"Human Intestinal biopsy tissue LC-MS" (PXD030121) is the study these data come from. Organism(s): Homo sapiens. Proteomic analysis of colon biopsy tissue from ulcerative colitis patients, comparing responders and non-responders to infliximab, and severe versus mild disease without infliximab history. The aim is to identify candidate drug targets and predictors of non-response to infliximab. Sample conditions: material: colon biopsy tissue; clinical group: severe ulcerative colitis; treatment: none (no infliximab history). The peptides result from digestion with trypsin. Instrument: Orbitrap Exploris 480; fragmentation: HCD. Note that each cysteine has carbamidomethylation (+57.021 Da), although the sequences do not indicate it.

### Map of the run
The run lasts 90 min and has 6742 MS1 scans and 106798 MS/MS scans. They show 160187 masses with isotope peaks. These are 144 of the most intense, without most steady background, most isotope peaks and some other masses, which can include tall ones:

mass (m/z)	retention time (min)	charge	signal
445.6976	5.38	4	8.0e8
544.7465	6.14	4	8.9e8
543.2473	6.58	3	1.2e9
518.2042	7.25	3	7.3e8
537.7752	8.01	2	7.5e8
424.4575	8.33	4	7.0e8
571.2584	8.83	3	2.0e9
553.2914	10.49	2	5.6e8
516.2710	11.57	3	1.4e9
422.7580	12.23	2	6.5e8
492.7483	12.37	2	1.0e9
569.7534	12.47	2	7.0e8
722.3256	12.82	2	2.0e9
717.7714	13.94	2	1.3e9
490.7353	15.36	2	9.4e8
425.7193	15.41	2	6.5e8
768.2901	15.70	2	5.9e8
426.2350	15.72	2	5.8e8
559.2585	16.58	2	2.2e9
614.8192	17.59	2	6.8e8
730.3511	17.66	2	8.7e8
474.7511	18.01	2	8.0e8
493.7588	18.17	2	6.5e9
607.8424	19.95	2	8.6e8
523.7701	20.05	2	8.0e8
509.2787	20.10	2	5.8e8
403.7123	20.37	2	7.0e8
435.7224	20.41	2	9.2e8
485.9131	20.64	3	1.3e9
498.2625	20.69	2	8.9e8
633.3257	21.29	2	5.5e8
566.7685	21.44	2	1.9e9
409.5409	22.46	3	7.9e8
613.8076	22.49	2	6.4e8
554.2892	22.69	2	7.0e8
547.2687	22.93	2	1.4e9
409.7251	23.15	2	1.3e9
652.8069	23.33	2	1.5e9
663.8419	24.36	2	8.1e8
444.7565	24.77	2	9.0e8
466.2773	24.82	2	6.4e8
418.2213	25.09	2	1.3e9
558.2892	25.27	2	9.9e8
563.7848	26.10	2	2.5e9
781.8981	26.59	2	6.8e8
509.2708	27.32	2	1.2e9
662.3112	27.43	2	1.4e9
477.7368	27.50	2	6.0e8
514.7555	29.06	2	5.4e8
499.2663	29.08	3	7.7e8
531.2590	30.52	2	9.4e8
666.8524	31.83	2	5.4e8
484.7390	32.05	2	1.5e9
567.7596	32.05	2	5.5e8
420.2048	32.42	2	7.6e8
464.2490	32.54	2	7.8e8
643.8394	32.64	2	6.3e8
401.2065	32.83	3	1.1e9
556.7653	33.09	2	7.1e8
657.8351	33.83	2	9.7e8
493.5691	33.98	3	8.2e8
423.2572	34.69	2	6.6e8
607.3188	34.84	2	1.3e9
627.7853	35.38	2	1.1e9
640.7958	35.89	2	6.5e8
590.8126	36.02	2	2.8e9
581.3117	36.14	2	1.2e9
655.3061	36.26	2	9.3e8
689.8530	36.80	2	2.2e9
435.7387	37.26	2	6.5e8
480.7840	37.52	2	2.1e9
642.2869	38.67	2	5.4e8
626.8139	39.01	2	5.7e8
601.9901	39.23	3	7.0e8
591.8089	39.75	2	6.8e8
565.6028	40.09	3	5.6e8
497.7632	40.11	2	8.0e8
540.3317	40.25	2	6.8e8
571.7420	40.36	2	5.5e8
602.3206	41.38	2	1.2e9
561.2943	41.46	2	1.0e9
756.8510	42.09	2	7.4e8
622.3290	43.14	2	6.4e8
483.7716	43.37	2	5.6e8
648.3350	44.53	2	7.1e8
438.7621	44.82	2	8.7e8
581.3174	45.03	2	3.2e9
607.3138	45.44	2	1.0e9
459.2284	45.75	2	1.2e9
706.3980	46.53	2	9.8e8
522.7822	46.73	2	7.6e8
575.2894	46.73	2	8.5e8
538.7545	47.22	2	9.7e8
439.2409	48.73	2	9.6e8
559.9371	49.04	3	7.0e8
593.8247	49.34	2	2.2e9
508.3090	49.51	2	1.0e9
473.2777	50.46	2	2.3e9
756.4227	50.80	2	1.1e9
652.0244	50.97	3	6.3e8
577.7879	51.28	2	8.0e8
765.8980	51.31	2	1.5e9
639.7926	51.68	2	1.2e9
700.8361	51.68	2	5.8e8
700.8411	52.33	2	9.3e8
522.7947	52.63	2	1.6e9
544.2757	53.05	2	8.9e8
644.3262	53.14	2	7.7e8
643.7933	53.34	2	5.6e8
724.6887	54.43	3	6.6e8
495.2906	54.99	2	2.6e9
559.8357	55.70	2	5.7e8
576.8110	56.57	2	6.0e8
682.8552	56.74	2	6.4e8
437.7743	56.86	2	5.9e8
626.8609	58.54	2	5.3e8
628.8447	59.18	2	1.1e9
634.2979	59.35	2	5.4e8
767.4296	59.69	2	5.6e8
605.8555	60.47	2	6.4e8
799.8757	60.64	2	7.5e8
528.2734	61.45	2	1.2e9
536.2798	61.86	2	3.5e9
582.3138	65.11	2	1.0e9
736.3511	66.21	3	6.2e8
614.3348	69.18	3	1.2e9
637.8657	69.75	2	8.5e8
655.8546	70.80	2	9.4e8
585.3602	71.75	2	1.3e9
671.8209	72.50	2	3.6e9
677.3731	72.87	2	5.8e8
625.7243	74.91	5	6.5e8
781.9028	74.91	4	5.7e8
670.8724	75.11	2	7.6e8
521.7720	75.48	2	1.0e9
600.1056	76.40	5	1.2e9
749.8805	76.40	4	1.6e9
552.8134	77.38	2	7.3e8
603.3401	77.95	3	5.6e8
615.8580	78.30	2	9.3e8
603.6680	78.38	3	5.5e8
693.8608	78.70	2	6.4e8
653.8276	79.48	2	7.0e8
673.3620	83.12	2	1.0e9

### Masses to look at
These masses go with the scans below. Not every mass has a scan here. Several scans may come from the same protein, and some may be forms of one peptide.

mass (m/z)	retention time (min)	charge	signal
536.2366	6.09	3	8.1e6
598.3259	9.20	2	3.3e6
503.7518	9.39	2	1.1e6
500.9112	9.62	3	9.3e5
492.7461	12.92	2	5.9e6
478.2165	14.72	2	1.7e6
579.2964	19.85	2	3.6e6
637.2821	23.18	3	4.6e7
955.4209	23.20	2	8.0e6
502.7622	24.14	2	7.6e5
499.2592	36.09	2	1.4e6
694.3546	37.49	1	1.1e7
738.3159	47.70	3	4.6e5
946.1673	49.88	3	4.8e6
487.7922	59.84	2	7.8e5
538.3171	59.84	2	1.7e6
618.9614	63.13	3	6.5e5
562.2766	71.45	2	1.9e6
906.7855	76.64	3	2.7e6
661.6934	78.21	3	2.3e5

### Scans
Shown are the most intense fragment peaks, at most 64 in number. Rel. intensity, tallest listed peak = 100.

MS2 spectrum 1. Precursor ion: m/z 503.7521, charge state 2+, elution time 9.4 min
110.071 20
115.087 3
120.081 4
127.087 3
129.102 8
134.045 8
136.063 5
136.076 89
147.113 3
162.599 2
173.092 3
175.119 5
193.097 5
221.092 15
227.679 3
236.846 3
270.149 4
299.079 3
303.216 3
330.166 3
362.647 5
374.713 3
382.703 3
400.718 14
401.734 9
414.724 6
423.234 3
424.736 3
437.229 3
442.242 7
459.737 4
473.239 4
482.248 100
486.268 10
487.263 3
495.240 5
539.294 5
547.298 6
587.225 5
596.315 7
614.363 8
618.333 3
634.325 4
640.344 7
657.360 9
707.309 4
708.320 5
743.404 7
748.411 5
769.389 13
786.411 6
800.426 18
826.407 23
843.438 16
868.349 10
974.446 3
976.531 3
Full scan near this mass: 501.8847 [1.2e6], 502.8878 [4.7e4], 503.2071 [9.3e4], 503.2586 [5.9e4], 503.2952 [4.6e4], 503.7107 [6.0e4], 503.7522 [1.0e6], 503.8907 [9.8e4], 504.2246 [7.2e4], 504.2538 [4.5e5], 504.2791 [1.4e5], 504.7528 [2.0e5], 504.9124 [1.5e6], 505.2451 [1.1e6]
Peaks accounted for: imm. Y = 136.076, y7-NH3+ = 826.407, y7+ = 843.438, b2+ = 221.092, y6-NH3+ = 769.389, y4+ = 486.268, y1+ = 134.045, y5-NH3+ = 640.344, y6+ = 786.411, prec-NH3++ = 495.240, a2+ = 193.097, y3+ = 330.166, b7++ = 437.229
Possible peptides:
1. YGEK(+43.01)RPVD (good)
From: Ubiquitin-conjugating enzyme E2 L3 (UBE2L3, P68036) (or a close relative)

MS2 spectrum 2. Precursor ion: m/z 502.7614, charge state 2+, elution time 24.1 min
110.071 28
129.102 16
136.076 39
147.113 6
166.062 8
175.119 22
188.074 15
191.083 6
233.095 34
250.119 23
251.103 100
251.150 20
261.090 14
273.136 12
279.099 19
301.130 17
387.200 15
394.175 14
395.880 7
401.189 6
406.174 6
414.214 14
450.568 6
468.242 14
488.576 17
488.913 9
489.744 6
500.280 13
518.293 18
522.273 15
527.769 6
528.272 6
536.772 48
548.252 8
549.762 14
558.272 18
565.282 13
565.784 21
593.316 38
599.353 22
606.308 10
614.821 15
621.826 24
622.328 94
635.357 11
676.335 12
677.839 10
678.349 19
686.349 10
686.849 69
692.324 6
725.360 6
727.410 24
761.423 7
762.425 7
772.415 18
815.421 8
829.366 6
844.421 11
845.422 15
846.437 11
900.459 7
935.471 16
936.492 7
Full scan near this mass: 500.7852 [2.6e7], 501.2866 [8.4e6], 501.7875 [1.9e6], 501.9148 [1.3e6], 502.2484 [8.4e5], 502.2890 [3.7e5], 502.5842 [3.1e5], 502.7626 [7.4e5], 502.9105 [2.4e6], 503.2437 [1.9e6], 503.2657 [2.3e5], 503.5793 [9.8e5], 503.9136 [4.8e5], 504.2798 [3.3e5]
Peaks accounted for: imm. Y = 136.076, y6+ = 727.410, a2+ = 250.119, y5+ = 599.353, y1+ = 175.119, y3+ = 387.200, b2-NH3+ = 261.090, y4+ = 500.280, b3+ = 406.174
Possible peptides:
1. NYQVLPDR (firm)
From: tRNA (adenine(58)-N(1))-methyltransferase non-catalytic subunit TRM6 (TRMT6, Q9UJA5)

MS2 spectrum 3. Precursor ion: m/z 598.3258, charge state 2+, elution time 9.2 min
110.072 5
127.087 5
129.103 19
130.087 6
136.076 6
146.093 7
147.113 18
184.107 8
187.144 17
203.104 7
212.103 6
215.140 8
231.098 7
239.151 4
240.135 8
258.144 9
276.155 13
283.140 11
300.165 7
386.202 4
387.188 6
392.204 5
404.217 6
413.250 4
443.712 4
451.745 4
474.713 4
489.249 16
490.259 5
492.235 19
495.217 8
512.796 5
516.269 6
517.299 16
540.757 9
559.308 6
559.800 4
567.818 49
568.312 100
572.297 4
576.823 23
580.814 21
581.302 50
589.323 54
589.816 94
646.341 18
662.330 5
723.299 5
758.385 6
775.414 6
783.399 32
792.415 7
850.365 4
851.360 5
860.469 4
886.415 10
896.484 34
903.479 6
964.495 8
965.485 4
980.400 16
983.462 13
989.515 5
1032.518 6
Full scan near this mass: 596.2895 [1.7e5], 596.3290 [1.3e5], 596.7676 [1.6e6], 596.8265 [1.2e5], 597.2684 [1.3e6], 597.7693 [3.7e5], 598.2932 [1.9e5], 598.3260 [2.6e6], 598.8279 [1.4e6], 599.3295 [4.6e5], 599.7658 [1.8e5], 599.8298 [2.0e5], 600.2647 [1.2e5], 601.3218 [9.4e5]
Peaks accounted for: prec-NH3++ = 589.816, prec-H2O++ = 589.323, y1-H2O+ = 129.103, y1+ = 147.113, y4+ = 517.299, y2+ = 276.155, y2-H2O+ = 258.144, b7+ = 792.415, y1-NH3+ = 130.087, y3+ = 404.217, b9-NH3+ = 1032.518, imm. Y = 136.076, y3-NH3+ = 387.188, b5+ = 516.269, y3-H2O+ = 386.202, b8-H2O++ = 451.745
Possible peptides:
1. GSKKDYIQEK (good)
From: tRNA (adenine(58)-N(1))-methyltransferase non-catalytic subunit TRM6 (TRMT6, Q9UJA5)

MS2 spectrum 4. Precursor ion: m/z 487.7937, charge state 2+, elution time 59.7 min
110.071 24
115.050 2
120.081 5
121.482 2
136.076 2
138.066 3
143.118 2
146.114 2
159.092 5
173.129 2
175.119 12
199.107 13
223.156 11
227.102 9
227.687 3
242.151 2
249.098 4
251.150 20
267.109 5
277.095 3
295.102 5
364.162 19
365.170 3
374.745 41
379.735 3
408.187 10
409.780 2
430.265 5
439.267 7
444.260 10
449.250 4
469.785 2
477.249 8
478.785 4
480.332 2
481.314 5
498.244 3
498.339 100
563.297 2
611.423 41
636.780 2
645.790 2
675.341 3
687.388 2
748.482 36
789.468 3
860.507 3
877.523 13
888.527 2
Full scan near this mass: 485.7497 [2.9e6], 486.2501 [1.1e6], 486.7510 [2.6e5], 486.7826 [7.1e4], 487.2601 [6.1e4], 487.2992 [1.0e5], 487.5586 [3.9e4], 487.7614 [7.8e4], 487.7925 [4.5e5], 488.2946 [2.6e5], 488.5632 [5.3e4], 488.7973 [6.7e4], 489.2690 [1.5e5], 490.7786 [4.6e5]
Peaks accounted for: y4+ = 498.339, y6++ = 374.745, y5+ = 611.423, y6+ = 748.482, imm. H = 110.071, int. HL = 251.150, b3+ = 364.162, a2+ = 199.107, y7+ = 877.523, y1+ = 175.119, int. HL-CO = 223.156, b2+ = 227.102, b4+ = 477.249, y7++ = 439.267, y4-NH3+ = 481.314, int. EH = 267.109, y7-H2O++ = 430.265, int. EH-H2O = 249.098, a4+ = 449.250, prec-H2O++ = 478.785, y7-NH3+ = 860.507, y4-H2O+ = 480.332, b6+ = 687.388
Possible peptides:
1. PEHLPLLR (firm)
From: m7GpppX diphosphatase (DCPS, Q96C86)

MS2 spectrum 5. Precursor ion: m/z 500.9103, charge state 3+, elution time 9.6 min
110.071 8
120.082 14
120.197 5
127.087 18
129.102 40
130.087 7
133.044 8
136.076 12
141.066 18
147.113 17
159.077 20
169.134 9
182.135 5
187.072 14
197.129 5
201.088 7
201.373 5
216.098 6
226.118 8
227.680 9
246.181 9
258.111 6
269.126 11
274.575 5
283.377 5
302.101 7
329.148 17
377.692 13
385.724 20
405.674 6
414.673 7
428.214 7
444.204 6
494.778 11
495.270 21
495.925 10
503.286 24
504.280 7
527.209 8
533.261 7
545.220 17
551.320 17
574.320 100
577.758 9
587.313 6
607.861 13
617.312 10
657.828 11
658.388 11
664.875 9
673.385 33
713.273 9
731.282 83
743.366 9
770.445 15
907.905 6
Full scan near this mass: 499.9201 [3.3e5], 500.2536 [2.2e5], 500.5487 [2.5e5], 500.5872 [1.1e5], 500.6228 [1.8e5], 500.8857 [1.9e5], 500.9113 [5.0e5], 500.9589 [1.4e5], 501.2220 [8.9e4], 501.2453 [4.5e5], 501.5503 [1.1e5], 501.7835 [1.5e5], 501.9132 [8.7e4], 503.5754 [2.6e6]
Peaks accounted for: y5+ = 574.320, b7+ = 731.282, y1-H2O+ = 129.102, y6+ = 673.385, y4+ = 503.286, a2+ = 159.077, y7++ = 385.724, b5+ = 545.220, y1+ = 147.113, int. AEQ = 329.148, y7+ = 770.445, b2+ = 187.072, y12++ = 657.828, y2+ = 246.181, int. PV-CO = 169.134, b7-H2O+ = 713.273, b5-H2O+ = 527.209, y1-NH3+ = 130.087, int. VAEQ = 428.214, b3+ = 302.101, int. AE = 201.088, b8++ = 414.673, int. EQ = 258.111, b8-H2O++ = 405.674, int. PV = 197.129
Possible peptides:
1. GEDKDEGPVAEQVK (firm)
From: Ataxin-2-like protein (ATXN2L, Q8WWM7)

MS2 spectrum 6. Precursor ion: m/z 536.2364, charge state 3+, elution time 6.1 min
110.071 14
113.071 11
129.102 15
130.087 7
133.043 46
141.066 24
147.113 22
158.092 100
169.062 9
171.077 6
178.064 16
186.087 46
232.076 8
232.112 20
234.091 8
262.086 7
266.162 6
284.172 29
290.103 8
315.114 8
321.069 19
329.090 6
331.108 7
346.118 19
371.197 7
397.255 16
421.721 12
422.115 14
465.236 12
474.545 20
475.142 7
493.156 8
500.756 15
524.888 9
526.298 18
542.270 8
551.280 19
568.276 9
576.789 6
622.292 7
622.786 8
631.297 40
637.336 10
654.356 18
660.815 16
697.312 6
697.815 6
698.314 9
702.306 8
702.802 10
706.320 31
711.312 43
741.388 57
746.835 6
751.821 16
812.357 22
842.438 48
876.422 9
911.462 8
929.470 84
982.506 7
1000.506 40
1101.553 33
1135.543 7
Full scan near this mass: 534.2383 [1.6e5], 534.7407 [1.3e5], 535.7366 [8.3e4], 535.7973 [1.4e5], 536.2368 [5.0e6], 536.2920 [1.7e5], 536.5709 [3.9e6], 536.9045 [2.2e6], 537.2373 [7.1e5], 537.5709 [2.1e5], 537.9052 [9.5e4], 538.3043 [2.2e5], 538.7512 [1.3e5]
Peaks accounted for: a2+ = 158.092, y8+ = 929.470, y6+ = 741.388, y7+ = 842.438, b2+ = 186.087, imm. C(cam) = 133.043, y12++ = 711.312, y9+ = 1000.506, y11++ = 631.297, y10+ = 1101.553, y2+ = 284.172, y1+ = 147.113, y12+++ = 474.545, int. CC = 321.069, y10++ = 551.280, b3+ = 346.118, y5+ = 654.356, y4+ = 526.298, y3+ = 397.255, y1-H2O+ = 129.102, y9++ = 500.756, imm. H = 110.071, int. CCT = 422.115, y8++ = 465.236, y7++ = 421.721, y5-NH3+ = 637.336, y12-NH3++ = 702.802, b2-NH3+ = 169.062, y11-NH3++ = 622.786, int. AC = 232.076, y8-H2O+ = 911.462, int. ACCT = 493.156, y12-H2O++ = 702.306, y10-H2O++ = 542.270, int. CT-CO = 234.091, y1-NH3+ = 130.087, y11-H2O++ = 622.292, y6++ = 371.197, int. CT = 262.086, y2-H2O+ = 266.162, b3-NH3+ = 329.090, y13++ = 746.835
Possible peptides:
1. NACCTASTSQELHK (firm)
From: Folate receptor beta (FOLR2, P14207) (or a close relative)

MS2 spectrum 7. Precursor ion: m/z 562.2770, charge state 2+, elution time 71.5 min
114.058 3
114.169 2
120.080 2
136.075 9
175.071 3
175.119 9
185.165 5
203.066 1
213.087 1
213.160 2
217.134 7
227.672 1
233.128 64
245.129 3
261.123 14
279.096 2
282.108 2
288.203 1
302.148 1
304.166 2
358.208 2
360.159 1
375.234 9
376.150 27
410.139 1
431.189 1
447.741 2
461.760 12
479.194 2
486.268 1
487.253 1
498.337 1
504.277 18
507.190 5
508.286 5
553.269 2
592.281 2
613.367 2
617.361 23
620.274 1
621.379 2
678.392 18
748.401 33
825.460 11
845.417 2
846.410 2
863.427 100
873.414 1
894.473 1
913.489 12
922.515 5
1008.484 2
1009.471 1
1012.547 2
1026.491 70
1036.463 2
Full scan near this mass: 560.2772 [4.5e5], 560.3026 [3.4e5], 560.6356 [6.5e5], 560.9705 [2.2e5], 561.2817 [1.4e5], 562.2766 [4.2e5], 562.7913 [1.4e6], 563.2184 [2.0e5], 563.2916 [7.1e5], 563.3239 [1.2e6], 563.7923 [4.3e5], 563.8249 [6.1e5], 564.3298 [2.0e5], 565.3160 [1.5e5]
Peaks accounted for: y7+ = 863.427, y8+ = 1026.491, a2+ = 233.128, y6+ = 748.401, b3+ = 376.150, y5+ = 617.361, y4+ = 504.277, b2+ = 261.123, imm. Y = 136.075, y1+ = 175.119, y3+ = 375.234, b4+ = 507.190, int. ML = 245.129, int. YD = 279.096, y7-H2O+ = 845.417, a5+ = 592.281, a4+ = 479.194, y8-H2O+ = 1008.484, y7-NH3+ = 846.410, prec-H2O++ = 553.269, y3-NH3+ = 358.208, y2+ = 288.203, b5+ = 620.274, int. YDM = 410.139, y8-NH3+ = 1009.471, y4-NH3+ = 487.253, y4-H2O+ = 486.268, int. DML = 360.159
Possible peptides:
1. PYDMLESIR (firm)
From: Annexin A2 (ANXA2, P07355) (or a close relative)

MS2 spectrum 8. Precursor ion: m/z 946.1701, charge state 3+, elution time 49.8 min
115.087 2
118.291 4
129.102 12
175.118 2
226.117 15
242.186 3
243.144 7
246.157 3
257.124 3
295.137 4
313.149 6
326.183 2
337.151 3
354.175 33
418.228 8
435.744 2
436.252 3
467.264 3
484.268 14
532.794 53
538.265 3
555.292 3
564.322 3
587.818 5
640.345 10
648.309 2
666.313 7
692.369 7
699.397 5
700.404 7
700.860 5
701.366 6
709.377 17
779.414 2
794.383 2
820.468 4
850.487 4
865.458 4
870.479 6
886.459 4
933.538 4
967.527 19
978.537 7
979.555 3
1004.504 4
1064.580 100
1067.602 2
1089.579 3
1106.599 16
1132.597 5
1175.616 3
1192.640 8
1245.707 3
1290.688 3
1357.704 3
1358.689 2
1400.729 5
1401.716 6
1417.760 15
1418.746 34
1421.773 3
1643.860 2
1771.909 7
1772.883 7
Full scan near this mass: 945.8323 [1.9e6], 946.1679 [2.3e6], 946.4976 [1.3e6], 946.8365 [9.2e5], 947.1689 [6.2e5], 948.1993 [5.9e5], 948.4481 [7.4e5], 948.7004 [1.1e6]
Peaks accounted for: y10+ = 1064.580, y10++ = 532.794, prec++ = 1418.746, int. QQP = 354.175, y9+ = 967.527, y13++ = 709.377, int. PQ = 226.117, y13+ = 1417.760, y9++ = 484.268, y11+ = 1192.640, int. PQPLQQ = 692.369, b15+ = 1772.883, y8+ = 870.479, b12-H2O+ = 1401.716, int. QPS = 313.149, b12-H2O++ = 701.366, y11-H2O++ = 587.818, y13-NH3+ = 1400.729, y13-NH3++ = 700.860, int. QPS-H2O = 295.137, y16++ = 865.458, y11-NH3+ = 1175.616, b9-H2O+ = 1089.579, y2+ = 246.157, int. QQ = 257.124, int. PQPL = 436.252, y8++ = 435.744, y1+ = 175.118
Possible peptides:
1. MLK(+43.01)PQPLQQPSQPQQPPPTQQAVAR (speculative)
2. (+43.01)-MLKPQPLQQPSQPQQPPPTQQAVAR (speculative)
Localization is not certain.
From: Ataxin-2-like protein (ATXN2L, Q8WWM7), if the peptide is right

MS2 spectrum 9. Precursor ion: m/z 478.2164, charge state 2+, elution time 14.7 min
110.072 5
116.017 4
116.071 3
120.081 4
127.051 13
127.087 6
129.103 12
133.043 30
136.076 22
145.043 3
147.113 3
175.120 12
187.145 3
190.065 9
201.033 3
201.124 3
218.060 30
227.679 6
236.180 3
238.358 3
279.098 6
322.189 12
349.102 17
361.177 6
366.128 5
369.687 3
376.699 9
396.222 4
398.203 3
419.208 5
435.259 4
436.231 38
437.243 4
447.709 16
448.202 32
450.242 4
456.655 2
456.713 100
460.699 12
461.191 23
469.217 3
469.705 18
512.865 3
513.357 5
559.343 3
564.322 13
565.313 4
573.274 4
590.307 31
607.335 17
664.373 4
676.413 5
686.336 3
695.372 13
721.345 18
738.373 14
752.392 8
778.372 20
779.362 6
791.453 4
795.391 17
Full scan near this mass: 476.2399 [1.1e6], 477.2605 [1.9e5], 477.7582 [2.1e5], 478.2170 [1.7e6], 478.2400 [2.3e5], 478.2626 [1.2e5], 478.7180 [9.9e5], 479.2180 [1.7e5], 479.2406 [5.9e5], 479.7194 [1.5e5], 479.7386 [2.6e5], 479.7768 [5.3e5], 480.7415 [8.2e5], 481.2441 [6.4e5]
Peaks accounted for: y3+ = 436.231, y4-NH3+ = 590.307, b2+ = 218.060, a1+ = 133.043, y6-NH3+ = 778.372, y5-NH3+ = 721.345, prec-NH3++ = 469.705, b3+ = 349.102, y4+ = 607.335, y6+ = 795.391, y5+ = 738.373, y1+ = 175.120, y2+ = 322.189, a2+ = 190.065, y5-NH3++ = 361.177, y3-NH3+ = 419.208, imm. F = 120.081, prec-H2O++ = 469.217, y6++ = 398.203, y5++ = 369.687
Possible peptides:
1. CGMK(+43.01)NFR (good)
From: Ubiquitin-conjugating enzyme E2 L3 (UBE2L3, P68036)

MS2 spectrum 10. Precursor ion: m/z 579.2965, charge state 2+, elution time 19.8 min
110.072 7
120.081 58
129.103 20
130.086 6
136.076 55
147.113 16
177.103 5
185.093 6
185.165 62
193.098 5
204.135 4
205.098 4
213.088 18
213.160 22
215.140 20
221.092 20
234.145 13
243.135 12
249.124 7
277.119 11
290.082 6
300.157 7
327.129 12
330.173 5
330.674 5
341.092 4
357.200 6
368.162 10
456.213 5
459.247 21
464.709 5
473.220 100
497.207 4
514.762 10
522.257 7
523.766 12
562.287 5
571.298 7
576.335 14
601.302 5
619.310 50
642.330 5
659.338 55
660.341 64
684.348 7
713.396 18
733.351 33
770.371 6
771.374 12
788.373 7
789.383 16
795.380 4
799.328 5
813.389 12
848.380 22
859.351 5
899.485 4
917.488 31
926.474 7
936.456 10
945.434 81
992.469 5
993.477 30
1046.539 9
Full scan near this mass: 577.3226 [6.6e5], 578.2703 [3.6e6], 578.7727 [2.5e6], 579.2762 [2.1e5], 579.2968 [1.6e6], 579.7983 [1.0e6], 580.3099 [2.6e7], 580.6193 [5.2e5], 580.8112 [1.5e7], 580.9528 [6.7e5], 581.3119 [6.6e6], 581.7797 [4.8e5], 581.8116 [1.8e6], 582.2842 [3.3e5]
Peaks accounted for: y8++ = 473.220, y8+ = 945.434, a2+ = 185.165, imm. Y = 136.076, y5+ = 619.310, y6+ = 733.351, b9-H2O+ = 993.477, b2+ = 213.160, y7+ = 848.380, y1-H2O+ = 129.103, int. PD = 213.088, y1+ = 147.113, int. PDN = 327.129, y4+ = 522.257, int. PD-CO = 185.093, y1-NH3+ = 130.086, y8-NH3++ = 464.709, y5-H2O+ = 601.302
Possible peptides:
1. IVPDNPPYDK (firm)
From: Ubiquitin-conjugating enzyme E2 L3 (UBE2L3, P68036)

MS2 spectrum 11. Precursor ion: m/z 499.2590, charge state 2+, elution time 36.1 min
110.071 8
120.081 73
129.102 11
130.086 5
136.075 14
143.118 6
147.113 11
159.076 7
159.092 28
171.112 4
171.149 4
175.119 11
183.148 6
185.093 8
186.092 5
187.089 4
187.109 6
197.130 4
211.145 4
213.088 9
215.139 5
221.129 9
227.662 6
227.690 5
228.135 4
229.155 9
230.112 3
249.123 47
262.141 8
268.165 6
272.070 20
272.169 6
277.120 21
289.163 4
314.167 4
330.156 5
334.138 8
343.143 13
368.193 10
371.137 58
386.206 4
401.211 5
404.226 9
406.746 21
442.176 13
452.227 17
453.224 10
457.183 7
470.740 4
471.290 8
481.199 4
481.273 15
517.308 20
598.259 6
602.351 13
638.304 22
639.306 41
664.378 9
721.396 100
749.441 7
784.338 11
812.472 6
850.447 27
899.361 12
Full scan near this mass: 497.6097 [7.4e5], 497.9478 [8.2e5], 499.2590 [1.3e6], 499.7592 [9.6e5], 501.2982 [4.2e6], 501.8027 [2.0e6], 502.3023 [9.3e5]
Peaks accounted for: y6+ = 721.396, imm. F = 120.081, a2+ = 249.123, y7+ = 850.447, b2+ = 277.120, y4+ = 517.308, y1+ = 175.119, y3+ = 404.226, y5+ = 664.378, b3+ = 334.138, b4+ = 481.199
Possible peptides:
1. FEGFIQTR (firm)
From: Disintegrin and metalloproteinase domain-containing protein 10 (ADAM10, O14672)

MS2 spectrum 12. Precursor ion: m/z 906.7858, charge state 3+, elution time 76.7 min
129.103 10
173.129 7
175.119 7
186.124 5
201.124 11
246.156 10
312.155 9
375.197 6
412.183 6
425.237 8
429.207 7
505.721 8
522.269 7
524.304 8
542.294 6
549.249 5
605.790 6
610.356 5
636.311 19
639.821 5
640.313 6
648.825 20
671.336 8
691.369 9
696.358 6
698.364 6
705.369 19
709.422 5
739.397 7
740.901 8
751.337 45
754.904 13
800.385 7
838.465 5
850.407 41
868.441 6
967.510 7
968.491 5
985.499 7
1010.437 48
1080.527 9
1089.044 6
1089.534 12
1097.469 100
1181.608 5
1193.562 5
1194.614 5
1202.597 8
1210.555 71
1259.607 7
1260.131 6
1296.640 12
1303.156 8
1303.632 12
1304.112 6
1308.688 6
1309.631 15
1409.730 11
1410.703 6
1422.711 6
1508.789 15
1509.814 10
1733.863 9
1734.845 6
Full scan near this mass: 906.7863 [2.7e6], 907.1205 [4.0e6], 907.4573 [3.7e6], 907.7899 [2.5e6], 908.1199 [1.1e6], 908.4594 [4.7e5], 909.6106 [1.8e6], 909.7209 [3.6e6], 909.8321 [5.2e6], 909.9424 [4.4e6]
Peaks accounted for: y9+ = 1097.469, y10+ = 1210.555, y8+ = 1010.437, y6+ = 751.337, y7+ = 850.407, b13++ = 648.825, y5+ = 636.311, b14++ = 705.369, y11+ = 1309.631, b15+ = 1508.789, b15++ = 754.904, b13+ = 1296.640, b14+ = 1409.730, b2+ = 201.124, y2+ = 246.156, y15+ = 1733.863, y19-NH3++ = 1080.527, int. PVD = 312.155, int. PVDL = 425.237, b7+ = 671.336, y8++ = 505.721, y22++ = 1202.597, y1+ = 175.119, b5+ = 429.207, b10+ = 985.499, y4+ = 522.269, a2+ = 173.129, b8+ = 800.385, y23++ = 1259.607, y10++ = 605.790, y3+ = 375.197, b13-NH3++ = 640.313, y19++ = 1089.044, b14-H2O++ = 696.358, b6+ = 542.294, b5-NH3+ = 412.183, y12+ = 1422.711, b12+ = 1181.608, int. GK = 186.124, b13-H2O++ = 639.821
Possible peptides:
1. ISNGGLEEGKPVDLVLSCVDNFEAR (firm)
From: Ubiquitin-like modifier-activating enzyme 5 (UBA5, Q9GZZ9)

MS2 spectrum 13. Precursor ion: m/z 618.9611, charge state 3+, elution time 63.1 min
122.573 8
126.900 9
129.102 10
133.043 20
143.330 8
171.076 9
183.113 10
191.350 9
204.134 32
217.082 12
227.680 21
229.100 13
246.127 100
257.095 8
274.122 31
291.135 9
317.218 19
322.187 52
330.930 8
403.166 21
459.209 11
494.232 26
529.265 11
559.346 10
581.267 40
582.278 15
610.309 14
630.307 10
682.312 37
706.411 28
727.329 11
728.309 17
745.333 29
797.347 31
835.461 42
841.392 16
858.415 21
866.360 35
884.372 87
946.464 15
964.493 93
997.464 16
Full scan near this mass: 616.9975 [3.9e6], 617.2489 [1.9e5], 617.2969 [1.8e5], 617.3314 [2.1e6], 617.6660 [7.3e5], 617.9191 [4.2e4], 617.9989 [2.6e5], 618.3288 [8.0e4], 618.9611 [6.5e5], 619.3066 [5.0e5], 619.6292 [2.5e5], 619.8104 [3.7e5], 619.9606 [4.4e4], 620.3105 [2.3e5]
Peaks accounted for: y8+ = 884.372, y2+ = 322.187, y5+ = 581.267, y6+ = 682.312, y8-H2O+ = 866.360, y7+ = 797.347, b6+ = 745.333, y4+ = 494.232, b7+ = 858.415, b6-NH3+ = 728.309, y9+ = 997.464, b7-NH3+ = 841.392, b2+ = 217.082, b4+ = 459.209, b6-H2O+ = 727.329, b5+ = 630.307, y5++ = 291.135
Possible peptides:
1. TDLEK(+43.01)DIISDTSGDFR (good)
From: Annexin A2 (ANXA2, P07355) (or a close relative)

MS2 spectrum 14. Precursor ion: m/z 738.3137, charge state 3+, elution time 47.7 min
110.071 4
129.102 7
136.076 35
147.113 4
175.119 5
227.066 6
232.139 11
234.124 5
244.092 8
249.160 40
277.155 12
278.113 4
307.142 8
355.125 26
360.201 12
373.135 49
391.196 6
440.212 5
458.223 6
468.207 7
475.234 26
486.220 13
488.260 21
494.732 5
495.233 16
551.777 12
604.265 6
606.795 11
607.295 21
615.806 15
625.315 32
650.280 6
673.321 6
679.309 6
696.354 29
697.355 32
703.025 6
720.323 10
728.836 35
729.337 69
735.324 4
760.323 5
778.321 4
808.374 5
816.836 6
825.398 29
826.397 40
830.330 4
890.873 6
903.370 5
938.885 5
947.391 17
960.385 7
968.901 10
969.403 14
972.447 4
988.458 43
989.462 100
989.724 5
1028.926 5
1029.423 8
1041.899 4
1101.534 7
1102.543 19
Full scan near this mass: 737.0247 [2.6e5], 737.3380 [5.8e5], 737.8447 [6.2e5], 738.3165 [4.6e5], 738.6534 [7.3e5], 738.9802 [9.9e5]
Peaks accounted for: a2+ = 249.160, imm. Y = 136.076, y4+ = 475.234, y15++ isotope = 969.403, b2+ = 277.155, y15++ = 968.901, y2+ = 307.142, y15-NH3++ = 960.385, y1-H2O+ = 129.102, b3+ = 391.196, y5+ = 604.265, y14-NH3++ = 903.370, y1+ = 147.113, y6+ = 735.324, imm. H = 110.071, y16-NH3++ = 1041.899
Possible peptides:
1. LYNFNWDHCGK(+43.01)MEPACK (speculative)
From: Folate receptor beta (FOLR2, P14207), if the peptide is right

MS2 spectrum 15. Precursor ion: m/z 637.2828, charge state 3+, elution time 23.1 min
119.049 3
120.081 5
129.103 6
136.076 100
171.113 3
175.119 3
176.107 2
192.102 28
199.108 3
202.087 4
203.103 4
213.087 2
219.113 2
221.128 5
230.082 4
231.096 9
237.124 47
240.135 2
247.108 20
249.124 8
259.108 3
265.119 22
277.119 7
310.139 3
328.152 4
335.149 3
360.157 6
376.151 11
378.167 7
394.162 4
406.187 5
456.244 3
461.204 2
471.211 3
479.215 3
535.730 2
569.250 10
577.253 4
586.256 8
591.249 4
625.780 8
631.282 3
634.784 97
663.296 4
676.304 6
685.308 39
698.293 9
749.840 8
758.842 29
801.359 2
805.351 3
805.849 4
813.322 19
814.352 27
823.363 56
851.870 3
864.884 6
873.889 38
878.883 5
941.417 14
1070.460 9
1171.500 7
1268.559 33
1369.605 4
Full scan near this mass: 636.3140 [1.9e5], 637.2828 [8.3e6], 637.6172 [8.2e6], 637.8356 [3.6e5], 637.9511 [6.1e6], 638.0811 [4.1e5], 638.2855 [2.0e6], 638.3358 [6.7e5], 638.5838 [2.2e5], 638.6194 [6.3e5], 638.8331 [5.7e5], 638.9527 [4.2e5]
Peaks accounted for: imm. Y = 136.076, y10++ = 634.784, y13++ = 823.363, a2+ = 237.124, y11++ = 685.308, y14++ = 873.889, y10+ = 1268.559, y12++ = 758.842, y13-H2O++ = 814.352, b2+ = 265.119, b2-H2O+ = 247.108, y6+ = 813.322, y7+ = 941.417, b3-H2O+ = 376.151, y4+ = 569.250, y8+ = 1070.460, y5+ = 698.293, int. TE = 231.096, int. FT = 249.124, y10-H2O++ = 625.780, y12-H2O++ = 749.840, y9++ = 586.256, int. TEF = 378.167, y9+ = 1171.500, int. EF = 277.119, y11-H2O++ = 676.304, y14-H2O++ = 864.884, int. TEF-H2O = 360.157, y3+ = 406.187, int. FT-CO = 221.128, imm. F = 120.081, b3+ = 394.162, int. TE-CO = 203.103, y9-H2O++ = 577.253, y11+ = 1369.605, int. PTE = 328.152, int. TP = 199.108, int. TP-CO = 171.113, y1+ = 175.119, int. PTE-H2O = 310.139, int. TEFT = 479.215, int. PTEK = 456.244, y2+ = 335.149, int. EF-H2O = 259.108, y7++ = 471.211, prec-H2O+++ = 631.282, y8++ = 535.730, int. TE-H2O = 213.087
Possible peptides:
1. YTEFTPTEKDEYACR (firm)
From: Beta-2-microglobulin (B2M, P61769)

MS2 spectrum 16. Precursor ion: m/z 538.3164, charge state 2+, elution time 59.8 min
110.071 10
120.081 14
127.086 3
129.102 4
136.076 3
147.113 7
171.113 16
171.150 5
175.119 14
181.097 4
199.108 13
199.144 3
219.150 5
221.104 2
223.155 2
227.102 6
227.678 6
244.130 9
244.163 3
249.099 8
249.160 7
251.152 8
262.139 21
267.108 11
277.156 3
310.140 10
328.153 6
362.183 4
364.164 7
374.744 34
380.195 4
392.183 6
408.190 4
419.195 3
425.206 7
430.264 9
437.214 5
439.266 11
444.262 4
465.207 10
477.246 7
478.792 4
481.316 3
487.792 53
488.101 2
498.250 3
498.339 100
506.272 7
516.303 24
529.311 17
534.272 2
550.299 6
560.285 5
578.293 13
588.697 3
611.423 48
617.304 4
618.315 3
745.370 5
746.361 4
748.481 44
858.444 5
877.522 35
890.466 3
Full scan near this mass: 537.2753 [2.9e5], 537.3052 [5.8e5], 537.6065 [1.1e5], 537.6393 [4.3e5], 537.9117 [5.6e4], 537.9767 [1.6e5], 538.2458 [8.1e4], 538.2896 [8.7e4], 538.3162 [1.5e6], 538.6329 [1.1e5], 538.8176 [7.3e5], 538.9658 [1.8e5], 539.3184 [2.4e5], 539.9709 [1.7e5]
Relative to scan 4, the neutral mass is about 101.05 Da heavier. The two peak together, so the shorter may have broken off the longer in the ion source. Recurring here: that scan's y1+, y4+, y5+, y6+, y6++, y7+ and y7++. Moved by the same mass: that scan's b2+ to 328.153 (b3+ here), b3+ to 465.207 (b4+ here), b4+ to 578.293 (b5+ here).
Peaks accounted for: y4+ = 498.339, y8++ = 487.792, y5+ = 611.423, y6+ = 748.481, y7+ = 877.522, y6++ = 374.744, prec-H2O++ = 529.311, a2+ = 171.113, y1+ = 175.119, b2+ = 199.108, b5+ = 578.293, y7++ = 439.266, int. EH = 267.108, imm. H = 110.071, b3-H2O+ = 310.140, b4+ = 465.207, y7-H2O++ = 430.264, int. HL = 251.152, int. EH-H2O = 249.099, int. PEHL = 477.246, a5+ = 550.299, b3+ = 328.153, int. PE = 227.102, a4+ = 437.214, b5-H2O+ = 560.285, int. EHL-H2O = 362.183, y8-H2O++ = 478.792, b2-H2O+ = 181.097, int. EHL = 380.195, y4-NH3+ = 481.316, int. HL-CO = 223.155
Possible peptides:
1. TPEHLPLLR (firm)
From: m7GpppX diphosphatase (DCPS, Q96C86)

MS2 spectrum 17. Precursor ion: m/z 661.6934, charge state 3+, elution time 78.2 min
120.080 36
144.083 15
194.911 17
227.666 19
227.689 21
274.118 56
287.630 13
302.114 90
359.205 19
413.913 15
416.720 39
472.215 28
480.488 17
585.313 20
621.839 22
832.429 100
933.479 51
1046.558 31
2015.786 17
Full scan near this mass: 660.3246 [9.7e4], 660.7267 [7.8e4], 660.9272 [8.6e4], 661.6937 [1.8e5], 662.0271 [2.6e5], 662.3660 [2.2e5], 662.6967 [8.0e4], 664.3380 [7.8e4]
Peaks accounted for: y7+ = 832.429, b2+ = 302.114, a2+ = 274.118, y8+ = 933.479, y7++ = 416.720, y9+ = 1046.558, b4+ = 472.215, y11++ = 621.839, b5+ = 585.313
Possible peptides:
1. DWLGIVGPVLTPPQEHPK (good)
From: Single-strand selective monofunctional uracil DNA glycosylase (SMUG1, Q53HV7)

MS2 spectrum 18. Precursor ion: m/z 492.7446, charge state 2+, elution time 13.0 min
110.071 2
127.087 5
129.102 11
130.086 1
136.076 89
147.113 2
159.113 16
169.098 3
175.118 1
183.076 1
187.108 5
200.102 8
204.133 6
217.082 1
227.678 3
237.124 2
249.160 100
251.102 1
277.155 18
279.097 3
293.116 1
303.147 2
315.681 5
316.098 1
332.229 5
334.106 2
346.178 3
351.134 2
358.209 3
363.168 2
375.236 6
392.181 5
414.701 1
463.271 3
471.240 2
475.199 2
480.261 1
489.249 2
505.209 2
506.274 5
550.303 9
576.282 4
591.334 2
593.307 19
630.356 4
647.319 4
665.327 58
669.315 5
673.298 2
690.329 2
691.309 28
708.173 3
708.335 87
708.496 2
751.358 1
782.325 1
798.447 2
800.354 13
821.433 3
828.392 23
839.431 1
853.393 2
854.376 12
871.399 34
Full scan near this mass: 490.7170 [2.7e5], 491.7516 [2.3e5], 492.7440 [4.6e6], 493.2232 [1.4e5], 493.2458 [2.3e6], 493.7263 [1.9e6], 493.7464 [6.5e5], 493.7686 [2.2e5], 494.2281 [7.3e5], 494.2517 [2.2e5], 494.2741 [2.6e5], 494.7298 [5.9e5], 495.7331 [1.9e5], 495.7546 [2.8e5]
Peaks accounted for: a2+ = 249.160, imm. Y = 136.076, y6+ = 708.335, y7+ = 871.399, y6-NH3+ = 691.309, y5+ = 593.307, b2+ = 277.155, y7-NH3+ = 854.376, y1-H2O+ = 129.102, y2+ = 204.133, y3+ = 375.236, b3+ = 392.181, y4+ = 506.274, y2-NH3+ = 187.108, y5-NH3+ = 576.282, y3-NH3+ = 358.209, int. YD = 279.097, int. DSM = 334.106, int. DSMK(+43.01) = 505.209, y4-NH3+ = 489.249, y6-H2O+ = 690.329, int. MK(+43.01) = 303.147, y7-H2O+ = 853.393, y1+ = 147.113, int. YD-CO = 251.102, int. DSM-H2O = 316.098, y1-NH3+ = 130.086
Possible peptides:
1. LYDSMK(+43.01)GK (good)
From: Annexin A2 (ANXA2, P07355) (or a close relative)

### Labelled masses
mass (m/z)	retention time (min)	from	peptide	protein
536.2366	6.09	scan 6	NACCTASTSQELHK	FOLR2 (or a close relative)
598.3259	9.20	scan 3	GSKKDYIQEK	TRMT6
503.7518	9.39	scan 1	YGEK(+43.01)RPVD	UBE2L3 (or a close relative)
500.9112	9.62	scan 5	GEDKDEGPVAEQVK	ATXN2L
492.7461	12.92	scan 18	LYDSMK(+43.01)GK	ANXA2 (or a close relative)
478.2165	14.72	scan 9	CGMK(+43.01)NFR	UBE2L3
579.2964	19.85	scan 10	IVPDNPPYDK	UBE2L3
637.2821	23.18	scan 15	YTEFTPTEKDEYACR	B2M
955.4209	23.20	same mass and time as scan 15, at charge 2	YTEFTPTEKDEYACR	B2M
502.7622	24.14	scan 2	NYQVLPDR	TRMT6
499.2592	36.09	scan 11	FEGFIQTR	ADAM10
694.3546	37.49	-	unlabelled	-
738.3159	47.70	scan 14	LYNFNWDHCGK(+43.01)MEPACK (only a guess)	FOLR2, if the peptide is right
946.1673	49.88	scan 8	MLK(+43.01)PQPLQQPSQPQQPPPTQQAVAR (only a guess)	ATXN2L, if the peptide is right
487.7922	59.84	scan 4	PEHLPLLR	DCPS
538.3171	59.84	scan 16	TPEHLPLLR	DCPS
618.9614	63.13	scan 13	TDLEK(+43.01)DIISDTSGDFR	ANXA2 (or a close relative)
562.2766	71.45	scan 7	PYDMLESIR	ANXA2 (or a close relative)
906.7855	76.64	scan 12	ISNGGLEEGKPVDLVLSCVDNFEAR	UBA5
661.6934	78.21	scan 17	DWLGIVGPVLTPPQEHPK	SMUG1

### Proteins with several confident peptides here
- Scans 1, 9 and 10: 3 peptides of Ubiquitin-conjugating enzyme E2 L3 (UBE2L3, P68036). These scans cover residues 17-23, 39-48 and 147-154 of its 154 residues. 1 of the peptides could also come from a close relative.
- Scans 2 and 3: 2 peptides of tRNA (adenine(58)-N(1))-methyltransferase non-catalytic subunit TRM6 (TRMT6, Q9UJA5). These scans cover residues 337-346 and 432-439 of its 497 residues.
- Scans 4 and 16: 2 peptides of m7GpppX diphosphatase (DCPS, Q96C86). These scans cover residues 234-242 of its 337 residues.
- Scans 7, 13 and 18: 3 peptides of Annexin A2 (ANXA2, P07355). These scans cover residues 153-168, 237-245 and 274-281 of its 339 residues. Each could also come from a close relative.